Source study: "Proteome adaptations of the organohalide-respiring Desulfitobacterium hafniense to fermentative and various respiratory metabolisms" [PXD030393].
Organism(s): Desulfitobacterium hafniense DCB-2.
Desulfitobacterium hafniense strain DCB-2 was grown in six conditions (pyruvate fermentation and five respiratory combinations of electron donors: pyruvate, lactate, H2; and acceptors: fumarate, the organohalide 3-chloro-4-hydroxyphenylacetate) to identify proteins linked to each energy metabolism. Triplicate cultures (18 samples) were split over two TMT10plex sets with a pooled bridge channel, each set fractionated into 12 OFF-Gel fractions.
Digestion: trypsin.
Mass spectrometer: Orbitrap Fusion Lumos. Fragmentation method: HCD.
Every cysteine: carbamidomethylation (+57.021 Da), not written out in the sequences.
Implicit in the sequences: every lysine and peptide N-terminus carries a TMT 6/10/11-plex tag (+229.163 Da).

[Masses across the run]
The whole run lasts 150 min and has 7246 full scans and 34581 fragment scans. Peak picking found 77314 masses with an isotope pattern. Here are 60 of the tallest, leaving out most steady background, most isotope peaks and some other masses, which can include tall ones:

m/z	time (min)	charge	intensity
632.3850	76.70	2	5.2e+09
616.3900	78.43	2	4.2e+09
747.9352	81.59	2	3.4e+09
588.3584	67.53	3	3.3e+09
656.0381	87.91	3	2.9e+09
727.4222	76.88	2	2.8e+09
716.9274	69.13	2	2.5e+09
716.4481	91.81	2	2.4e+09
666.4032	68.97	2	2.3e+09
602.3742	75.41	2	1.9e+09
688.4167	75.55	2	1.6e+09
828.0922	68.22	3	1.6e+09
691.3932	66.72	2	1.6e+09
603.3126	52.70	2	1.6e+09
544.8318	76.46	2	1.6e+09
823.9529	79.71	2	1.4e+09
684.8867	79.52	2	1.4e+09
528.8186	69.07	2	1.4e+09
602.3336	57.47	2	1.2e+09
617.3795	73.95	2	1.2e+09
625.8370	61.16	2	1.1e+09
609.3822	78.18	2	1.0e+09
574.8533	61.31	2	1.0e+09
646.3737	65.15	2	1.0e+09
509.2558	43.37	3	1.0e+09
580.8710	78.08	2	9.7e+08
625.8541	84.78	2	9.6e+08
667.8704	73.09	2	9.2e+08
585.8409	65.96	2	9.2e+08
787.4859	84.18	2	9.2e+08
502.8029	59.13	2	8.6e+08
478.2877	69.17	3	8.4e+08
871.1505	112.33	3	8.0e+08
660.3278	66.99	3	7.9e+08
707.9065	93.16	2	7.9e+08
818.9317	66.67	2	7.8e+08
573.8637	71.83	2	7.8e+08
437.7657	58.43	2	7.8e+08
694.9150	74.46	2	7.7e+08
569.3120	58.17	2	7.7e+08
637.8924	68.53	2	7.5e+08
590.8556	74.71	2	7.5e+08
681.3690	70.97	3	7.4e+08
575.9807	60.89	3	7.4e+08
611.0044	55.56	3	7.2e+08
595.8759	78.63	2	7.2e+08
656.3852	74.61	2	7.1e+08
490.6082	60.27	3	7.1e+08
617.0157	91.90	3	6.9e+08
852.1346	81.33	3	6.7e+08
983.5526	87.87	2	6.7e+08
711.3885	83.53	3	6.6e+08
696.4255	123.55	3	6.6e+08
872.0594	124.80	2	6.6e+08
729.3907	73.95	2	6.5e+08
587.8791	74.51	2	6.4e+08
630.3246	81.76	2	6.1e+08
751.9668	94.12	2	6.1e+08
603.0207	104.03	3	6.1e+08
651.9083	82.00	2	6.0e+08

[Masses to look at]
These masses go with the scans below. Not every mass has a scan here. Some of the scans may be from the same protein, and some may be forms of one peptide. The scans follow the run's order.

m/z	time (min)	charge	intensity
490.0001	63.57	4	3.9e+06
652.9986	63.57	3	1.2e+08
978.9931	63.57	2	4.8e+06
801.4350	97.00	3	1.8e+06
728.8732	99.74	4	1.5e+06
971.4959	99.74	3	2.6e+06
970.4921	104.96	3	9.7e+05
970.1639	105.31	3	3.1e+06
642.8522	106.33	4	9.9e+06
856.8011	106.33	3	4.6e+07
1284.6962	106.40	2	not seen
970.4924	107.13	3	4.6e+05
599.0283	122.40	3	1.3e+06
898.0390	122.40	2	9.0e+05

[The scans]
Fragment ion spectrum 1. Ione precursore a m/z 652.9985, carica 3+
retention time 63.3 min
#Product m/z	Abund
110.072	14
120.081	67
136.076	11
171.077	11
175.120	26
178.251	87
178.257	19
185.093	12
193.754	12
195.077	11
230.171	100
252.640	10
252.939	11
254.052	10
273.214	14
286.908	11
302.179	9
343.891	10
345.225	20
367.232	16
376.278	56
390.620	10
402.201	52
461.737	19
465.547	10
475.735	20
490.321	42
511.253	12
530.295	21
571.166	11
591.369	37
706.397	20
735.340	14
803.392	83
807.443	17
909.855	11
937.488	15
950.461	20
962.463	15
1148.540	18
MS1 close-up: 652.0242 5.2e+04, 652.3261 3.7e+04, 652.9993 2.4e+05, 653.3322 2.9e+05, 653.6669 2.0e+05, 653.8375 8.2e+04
ID: HYTGDFAETDTNK
ID confidence: 99%
Assignments: immonium H = 110.072, immonium F = 120.081, immonium Y = 136.076, cleaved tag = 230.171, b1 = 367.232, y1 = 376.278, b5++ = 402.201, b6++ = 475.735, y2 = 490.321, b7++ = 511.253, b2 = 530.295, y3 = 591.369, y4 = 706.397, b5 = 803.392, y5 = 807.443, b6 = 950.461

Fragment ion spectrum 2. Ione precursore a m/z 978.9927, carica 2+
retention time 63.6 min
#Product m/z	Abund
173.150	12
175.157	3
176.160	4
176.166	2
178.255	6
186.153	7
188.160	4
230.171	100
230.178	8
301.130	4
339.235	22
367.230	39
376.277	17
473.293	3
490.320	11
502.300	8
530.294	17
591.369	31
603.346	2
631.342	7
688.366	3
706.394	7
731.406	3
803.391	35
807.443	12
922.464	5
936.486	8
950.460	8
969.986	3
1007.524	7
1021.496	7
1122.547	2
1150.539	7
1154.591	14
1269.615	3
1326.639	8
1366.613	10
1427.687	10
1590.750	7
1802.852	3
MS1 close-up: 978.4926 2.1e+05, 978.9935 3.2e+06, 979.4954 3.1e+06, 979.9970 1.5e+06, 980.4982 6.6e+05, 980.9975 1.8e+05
Same neutral mass as scan 1, in a different charge state and at about the same time. Recurring here: that scan's b2, b5, b6, y1, y2, y3, y4 and y5.
ID: HYTGDFAETDTNK
ID confidence: 99%
Assignments: cleaved tag = 230.171, a1 = 339.235, b1 = 367.230, y1 = 376.277, y2-NH3 = 473.293, y2 = 490.320, a2 = 502.300, b2 = 530.294, y3 = 591.369, a3 = 603.346, b3 = 631.342, b4 = 688.366, y4 = 706.394, b5 = 803.391, y5 = 807.443, a6 = 922.464, y6 = 936.486, b6 = 950.460, precursor-H2O++ = 969.986, y7 = 1007.524, b7 = 1021.496, a8 = 1122.547, b8 = 1150.539, y8 = 1154.591, y9 = 1269.615, y10 = 1326.639, b10 = 1366.613, y11 = 1427.687, y12 = 1590.750

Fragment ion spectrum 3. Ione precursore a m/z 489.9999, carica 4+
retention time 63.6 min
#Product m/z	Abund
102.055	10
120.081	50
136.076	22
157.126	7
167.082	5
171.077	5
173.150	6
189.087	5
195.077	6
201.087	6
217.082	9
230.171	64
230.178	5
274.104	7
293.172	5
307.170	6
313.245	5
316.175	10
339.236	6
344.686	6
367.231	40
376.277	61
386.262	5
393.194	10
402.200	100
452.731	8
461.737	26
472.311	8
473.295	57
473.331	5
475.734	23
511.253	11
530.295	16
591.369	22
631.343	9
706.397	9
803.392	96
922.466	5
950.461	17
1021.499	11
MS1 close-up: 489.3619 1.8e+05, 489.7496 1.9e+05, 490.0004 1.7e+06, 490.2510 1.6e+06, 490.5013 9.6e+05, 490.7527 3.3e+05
The same neutral mass as scan 2, in a different charge state and at about the same time. The peaks in common include scan 2's b2, b3, b5, b6, b7, y1, y3 and y4.
ID: HYTGDFAETDTNK
ID confidence: 99%
Assignments: immonium E = 102.055, immonium F = 120.081, immonium Y = 136.076, internal-TD-CO = 189.087, internal-AE = 201.087, internal-TD = 217.082, cleaved tag = 230.171, internal-TGD = 274.104, b3-H2O++ = 307.170, b3++ = 316.175, a1 = 339.236, b4++ = 344.686, b1 = 367.231, y1 = 376.277, b5-H2O++ = 393.194, b5++ = 402.200, y2-H2O = 472.311, y2-NH3 = 473.295, b6++ = 475.734, b7++ = 511.253, b2 = 530.295, y3 = 591.369, b3 = 631.343, y4 = 706.397, b5 = 803.392, a6 = 922.466, b6 = 950.461, b7 = 1021.499

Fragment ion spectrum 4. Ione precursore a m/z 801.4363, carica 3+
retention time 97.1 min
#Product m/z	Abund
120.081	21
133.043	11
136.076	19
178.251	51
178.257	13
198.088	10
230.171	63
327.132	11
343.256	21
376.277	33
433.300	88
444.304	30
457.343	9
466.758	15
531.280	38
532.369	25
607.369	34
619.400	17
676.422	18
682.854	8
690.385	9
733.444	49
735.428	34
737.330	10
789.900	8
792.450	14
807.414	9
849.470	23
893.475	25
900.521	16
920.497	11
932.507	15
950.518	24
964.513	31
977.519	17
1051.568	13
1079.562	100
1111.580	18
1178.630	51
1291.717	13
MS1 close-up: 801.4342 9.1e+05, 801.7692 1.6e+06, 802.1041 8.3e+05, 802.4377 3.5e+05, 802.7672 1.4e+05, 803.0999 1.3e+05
ID: TIYQGGTEVIFACGGSVGK
ID confidence: 98%
Assignments: immonium F = 120.081, immonium C(cam) = 133.043, immonium Y = 136.076, cleaved tag = 230.171, y1 = 376.277, y2 = 433.300, b2 = 444.304, y3 = 532.369, b3 = 607.369, y4 = 619.400, y5 = 676.422, y6 = 733.444, b4 = 735.428, b5 = 792.450, b6 = 849.470, y7 = 893.475, b7-H2O = 932.507, b7 = 950.518, y8 = 964.513, a8 = 1051.568, b8 = 1079.562, y9 = 1111.580, b9 = 1178.630, b10 = 1291.717

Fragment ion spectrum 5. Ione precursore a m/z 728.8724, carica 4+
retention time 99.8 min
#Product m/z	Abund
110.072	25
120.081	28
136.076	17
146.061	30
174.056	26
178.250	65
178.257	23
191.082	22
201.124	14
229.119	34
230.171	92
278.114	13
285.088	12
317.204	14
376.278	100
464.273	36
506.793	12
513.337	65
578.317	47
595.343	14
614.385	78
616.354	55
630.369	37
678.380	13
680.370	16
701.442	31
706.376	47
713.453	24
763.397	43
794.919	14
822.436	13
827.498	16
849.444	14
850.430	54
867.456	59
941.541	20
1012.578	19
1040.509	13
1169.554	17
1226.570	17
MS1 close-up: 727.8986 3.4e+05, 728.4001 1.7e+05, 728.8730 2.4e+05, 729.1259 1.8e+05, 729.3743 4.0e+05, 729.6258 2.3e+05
ID: SFNQGSW(+3.99)EGVVEFAEANNVTHK
ID confidence: 90%
Assignments: immonium H = 110.072, immonium F = 120.081, internal-VT = 201.124, internal-VE = 229.119, cleaved tag = 230.171, internal-SW(+3.99) = 278.114, b1 = 317.204, y1 = 376.278, b2 = 464.273, y7++ = 506.793, y2 = 513.337, b3 = 578.317, y3 = 614.385, a4 = 678.380, y10++ = 680.370, b4 = 706.376, y4 = 713.453, b5 = 763.397, a6 = 822.436, y5 = 827.498, b6 = 850.430, y6 = 941.541, y7 = 1012.578, b7 = 1040.509, b8 = 1169.554, b9 = 1226.570

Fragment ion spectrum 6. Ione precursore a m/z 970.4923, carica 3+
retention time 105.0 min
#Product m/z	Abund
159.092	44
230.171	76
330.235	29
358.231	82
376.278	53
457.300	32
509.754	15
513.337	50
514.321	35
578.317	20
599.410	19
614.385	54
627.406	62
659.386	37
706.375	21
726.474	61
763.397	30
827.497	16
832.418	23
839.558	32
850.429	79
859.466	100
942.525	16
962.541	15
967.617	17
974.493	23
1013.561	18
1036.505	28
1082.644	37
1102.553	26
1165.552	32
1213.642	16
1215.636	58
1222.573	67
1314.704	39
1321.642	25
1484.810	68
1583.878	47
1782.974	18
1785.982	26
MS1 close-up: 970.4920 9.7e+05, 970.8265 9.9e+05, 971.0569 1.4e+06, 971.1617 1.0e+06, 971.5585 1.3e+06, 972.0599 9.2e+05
Against scan 5, this peptide measures about 3.01 Da lighter. Shared peaks include scan 5's b3, b4, b5, b6, y1, y2, y3 and y5.
ID: SFNQGSWEGVVEFAEAN(+0.98)NVTHK
ID confidence: 98%
Assignments: immonium W = 159.092, cleaved tag = 230.171, y1 = 376.278, y2 = 513.337, b3 = 578.317, y3 = 614.385, b4 = 706.375, b5 = 763.397, y5 = 827.497, b6-H2O = 832.418, b6 = 850.429, y6 = 942.525, y7 = 1013.561, b7 = 1036.505, y18++ = 1102.553, b8 = 1165.552, y9 = 1213.642, b9 = 1222.573, b10 = 1321.642

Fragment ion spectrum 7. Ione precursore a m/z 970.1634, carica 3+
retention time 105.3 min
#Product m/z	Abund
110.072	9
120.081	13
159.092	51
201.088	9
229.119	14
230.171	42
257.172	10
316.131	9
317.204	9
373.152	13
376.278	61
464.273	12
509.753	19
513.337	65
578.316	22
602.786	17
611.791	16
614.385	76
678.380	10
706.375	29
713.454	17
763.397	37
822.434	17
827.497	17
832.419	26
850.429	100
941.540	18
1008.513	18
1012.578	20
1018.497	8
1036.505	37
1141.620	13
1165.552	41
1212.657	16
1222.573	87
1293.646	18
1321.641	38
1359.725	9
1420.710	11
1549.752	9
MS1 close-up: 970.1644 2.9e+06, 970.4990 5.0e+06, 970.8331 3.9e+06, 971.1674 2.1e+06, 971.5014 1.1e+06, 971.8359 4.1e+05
Relative to scan 6, this peptide measures about 0.99 Da lighter. Shared peaks include that scan's b7, b8, b9, b10, y1, y2, y3 and y5. Moved by the same mass: that scan's y6 to 941.540, y7 to 1012.578, y9 to 1212.657.
ID: SFNQGSWEGVVEFAEANNVTHK
ID confidence: 99%
Assignments: immonium H = 110.072, immonium F = 120.081, immonium W = 159.092, internal-AE = 201.088, internal-VE = 229.119, cleaved tag = 230.171, y2++ = 257.172, internal-WE = 316.131, b1 = 317.204, internal-WEG = 373.152, y1 = 376.278, b2 = 464.273, y2 = 513.337, b3 = 578.316, y3 = 614.385, a4 = 678.380, b4 = 706.375, y4 = 713.454, b5 = 763.397, a6 = 822.434, y5 = 827.497, b6-H2O = 832.419, b6 = 850.429, y6 = 941.540, a7 = 1008.513, y7 = 1012.578, b7-H2O = 1018.497, b7 = 1036.505, y8 = 1141.620, b8 = 1165.552, y9 = 1212.657, b9 = 1222.573, a10 = 1293.646, b10 = 1321.641, y10 = 1359.725, b11 = 1420.710, b12 = 1549.752

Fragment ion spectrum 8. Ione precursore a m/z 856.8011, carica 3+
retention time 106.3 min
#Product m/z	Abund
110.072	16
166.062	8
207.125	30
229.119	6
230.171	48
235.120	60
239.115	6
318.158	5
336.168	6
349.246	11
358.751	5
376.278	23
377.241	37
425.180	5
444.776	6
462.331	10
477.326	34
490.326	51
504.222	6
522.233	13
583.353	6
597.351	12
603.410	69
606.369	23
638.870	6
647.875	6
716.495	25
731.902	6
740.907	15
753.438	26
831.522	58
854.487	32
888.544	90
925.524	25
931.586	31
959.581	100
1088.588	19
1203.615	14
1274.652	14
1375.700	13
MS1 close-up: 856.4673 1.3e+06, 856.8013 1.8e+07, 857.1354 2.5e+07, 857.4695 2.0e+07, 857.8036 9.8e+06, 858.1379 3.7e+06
ID: FILLDGAPHTADYATFETK
ID confidence: 99%
Assignments: immonium H = 110.072, internal-PH-CO = 207.125, internal-LD = 229.119, cleaved tag = 230.171, internal-PH = 235.120, internal-HT = 239.115, internal-PHT-H2O = 318.158, internal-PHT = 336.168, a1 = 349.246, y1 = 376.278, b1 = 377.241, internal-HTAD = 425.180, a2 = 462.331, y2 = 477.326, b2 = 490.326, internal-PHTAD = 522.233, b9++ = 597.351, b3 = 603.410, y3 = 606.369, b10-H2O++ = 638.870, b10++ = 647.875, b4 = 716.495, b12-H2O++ = 731.902, b12++ = 740.907, y4 = 753.438, b5 = 831.522, y5 = 854.487, b6 = 888.544, y6 = 925.524, a7 = 931.586, b7 = 959.581, y7 = 1088.588, y8 = 1203.615, y9 = 1274.652, y10 = 1375.700

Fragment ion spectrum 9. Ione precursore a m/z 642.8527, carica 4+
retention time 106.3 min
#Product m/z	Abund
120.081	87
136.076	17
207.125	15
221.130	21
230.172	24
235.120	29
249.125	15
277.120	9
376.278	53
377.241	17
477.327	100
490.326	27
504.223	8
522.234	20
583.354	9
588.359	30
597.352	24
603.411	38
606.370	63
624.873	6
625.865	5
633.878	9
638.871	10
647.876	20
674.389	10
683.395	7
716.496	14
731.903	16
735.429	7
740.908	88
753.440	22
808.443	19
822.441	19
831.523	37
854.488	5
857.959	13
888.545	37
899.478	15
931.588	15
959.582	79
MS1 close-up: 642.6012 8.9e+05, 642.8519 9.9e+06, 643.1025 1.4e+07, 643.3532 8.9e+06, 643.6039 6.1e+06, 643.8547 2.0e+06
The same neutral mass as scan 8, at another charge and at about the same time. The peaks in common include scan 8's b9++, b10++, b12++, y1, y2, y3, y4 and y5.
ID: FILLDGAPHTADYATFETK
ID confidence: 99%
Assignments: immonium F = 120.081, immonium Y = 136.076, internal-PH-CO = 207.125, internal-TF-CO = 221.130, cleaved tag = 230.172, internal-PH = 235.120, internal-TF = 249.125, internal-FE = 277.120, y1 = 376.278, b1 = 377.241, y2 = 477.327, b2 = 490.326, internal-PHTAD = 522.234, y3-H2O = 588.359, b9++ = 597.352, b3 = 603.411, y3 = 606.370, b10-H2O++ = 638.871, b10++ = 647.876, b11-H2O++ = 674.389, b11++ = 683.395, b4 = 716.496, b12-H2O++ = 731.903, y4-H2O = 735.429, b12++ = 740.908, y4 = 753.440, b13++ = 822.441, b5 = 831.523, y5 = 854.488, b14++ = 857.959, b6 = 888.545, b15-H2O++ = 899.478, a7 = 931.588, b7 = 959.582

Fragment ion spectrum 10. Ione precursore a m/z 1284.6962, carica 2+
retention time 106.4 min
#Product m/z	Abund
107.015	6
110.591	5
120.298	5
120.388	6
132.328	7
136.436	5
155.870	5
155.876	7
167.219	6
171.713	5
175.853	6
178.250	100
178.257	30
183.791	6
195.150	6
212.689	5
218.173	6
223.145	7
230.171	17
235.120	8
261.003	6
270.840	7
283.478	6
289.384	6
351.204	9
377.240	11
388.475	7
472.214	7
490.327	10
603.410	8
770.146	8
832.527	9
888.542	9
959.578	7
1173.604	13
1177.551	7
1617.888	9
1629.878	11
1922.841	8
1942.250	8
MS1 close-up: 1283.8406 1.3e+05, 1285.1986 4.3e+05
The same neutral mass as scan 8, at another charge and at about the same time. The peaks in common include scan 8's b1, b2, b3, b6 and b7.
ID: FILLDGAPHTADYATFETK
ID confidence: 90%
Assignments: cleaved tag = 230.171, b1 = 377.240, b2 = 490.327, b3 = 603.410, b6 = 888.542, b7 = 959.578

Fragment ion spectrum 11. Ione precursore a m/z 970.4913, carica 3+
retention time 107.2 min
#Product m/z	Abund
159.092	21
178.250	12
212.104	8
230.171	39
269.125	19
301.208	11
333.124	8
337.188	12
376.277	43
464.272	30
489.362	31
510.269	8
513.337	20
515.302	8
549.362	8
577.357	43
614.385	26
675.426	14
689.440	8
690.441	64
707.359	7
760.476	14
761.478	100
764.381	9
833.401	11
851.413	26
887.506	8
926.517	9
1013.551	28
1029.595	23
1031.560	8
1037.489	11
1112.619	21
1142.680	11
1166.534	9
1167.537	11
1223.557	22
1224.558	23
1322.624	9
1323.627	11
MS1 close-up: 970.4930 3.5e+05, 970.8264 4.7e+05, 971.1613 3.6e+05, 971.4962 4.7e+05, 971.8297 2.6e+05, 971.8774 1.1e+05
Same precursor as scan 6, but 2 min later. A modification may sit on another residue here, which would move the fragments between the two sites. Shared peaks include scan 6's y1, y2 and y3.
ID: SFNQ(+0.98)GSWEGVVEFAEANNVTHK
ID confidence: 65%
Close rivals: SFN(+0.98)QGSWEGVVEFAEANNVTHK - 30%
The site of the modification is ambiguous.
Assignments, taking the likeliest candidate: immonium W = 159.092, cleaved tag = 230.171, y1 = 376.277, b2 = 464.272, y2 = 513.337, y3 = 614.385, b4 = 707.359, b5 = 764.381, b6-H2O = 833.401, b6 = 851.413, b7 = 1037.489, b8 = 1166.534, b8 iso1 = 1167.537, b9 = 1223.557, b9 iso1 = 1224.558, b10 = 1322.624, b10 iso1 = 1323.627

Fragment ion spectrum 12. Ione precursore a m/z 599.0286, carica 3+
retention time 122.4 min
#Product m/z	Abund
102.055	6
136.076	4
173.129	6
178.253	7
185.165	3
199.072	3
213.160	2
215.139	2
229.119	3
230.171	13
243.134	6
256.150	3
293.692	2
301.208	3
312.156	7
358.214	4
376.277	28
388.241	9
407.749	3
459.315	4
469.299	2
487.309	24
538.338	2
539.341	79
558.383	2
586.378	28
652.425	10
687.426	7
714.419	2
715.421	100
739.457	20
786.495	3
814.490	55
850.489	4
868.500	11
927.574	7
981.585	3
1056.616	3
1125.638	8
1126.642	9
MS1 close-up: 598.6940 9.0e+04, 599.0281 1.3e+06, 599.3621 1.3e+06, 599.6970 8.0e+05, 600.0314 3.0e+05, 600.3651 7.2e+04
ID: ASVVQ(+0.98)VLESIYK
ID confidence: 99%
Assignments: immonium E = 102.055, immonium Y = 136.076, internal-VL-CO = 185.165, internal-VL = 213.160, internal-LE-CO = 215.139, internal-VQ(+0.98) = 229.119, cleaved tag = 230.171, internal-LE = 243.134, b1 = 301.208, y1 = 376.277, b2 = 388.241, a3 = 459.315, b3-H2O = 469.299, b3 = 487.309, y2 = 539.341, a4 = 558.383, b4 = 586.378, y3 = 652.425, a5 = 687.426, b5 = 715.421, y4 = 739.457, a6 = 786.495, b6 = 814.490, y5-H2O = 850.489, y5 = 868.500, b7 = 927.574, y6 = 981.585, b8 = 1056.616, b9-H2O = 1125.638, b9-H2O iso1 = 1126.642

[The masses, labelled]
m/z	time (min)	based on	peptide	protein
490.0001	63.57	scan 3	HYTGDFAETDTNK	Basic membrane lipoprotein (B8FSS9)
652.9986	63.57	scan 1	HYTGDFAETDTNK	Basic membrane lipoprotein (B8FSS9)
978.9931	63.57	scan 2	HYTGDFAETDTNK	Basic membrane lipoprotein (B8FSS9)
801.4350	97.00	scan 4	TIYQGGTEVIFACGGSVGK	Basic membrane lipoprotein (B8FSS9)
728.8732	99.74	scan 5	SFNQGSW(+3.99)EGVVEFAEANNVTHK	Basic membrane lipoprotein (B8FSS9)
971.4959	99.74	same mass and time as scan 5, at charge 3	SFNQGSW(+3.99)EGVVEFAEANNVTHK	Basic membrane lipoprotein (B8FSS9)
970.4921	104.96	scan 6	SFNQGSWEGVVEFAEAN(+0.98)NVTHK	Basic membrane lipoprotein (B8FSS9)
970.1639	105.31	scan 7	SFNQGSWEGVVEFAEANNVTHK	Basic membrane lipoprotein (B8FSS9)
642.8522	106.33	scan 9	FILLDGAPHTADYATFETK	Basic membrane lipoprotein (B8FSS9)
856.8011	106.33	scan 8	FILLDGAPHTADYATFETK	Basic membrane lipoprotein (B8FSS9)
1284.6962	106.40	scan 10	FILLDGAPHTADYATFETK	Basic membrane lipoprotein (B8FSS9)
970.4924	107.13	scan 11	SFNQ(+0.98)GSWEGVVEFAEANNVTHK (site uncertain)	Basic membrane lipoprotein (B8FSS9)
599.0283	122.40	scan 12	ASVVQ(+0.98)VLESIYK	Basic membrane lipoprotein (B8FSS9)
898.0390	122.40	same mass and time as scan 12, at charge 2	ASVVQ(+0.98)VLESIYK	Basic membrane lipoprotein (B8FSS9)

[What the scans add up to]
- Scans 1, 2, 3, 4, 5, 6, 7, 8, 9, 10, 11 and 12: 5 peptides of Basic membrane lipoprotein (Dhaf_2259, B8FSS9). These scans cover residues 59-80, 130-148, 218-230, 235-253 and 290-301 of its 394 residues.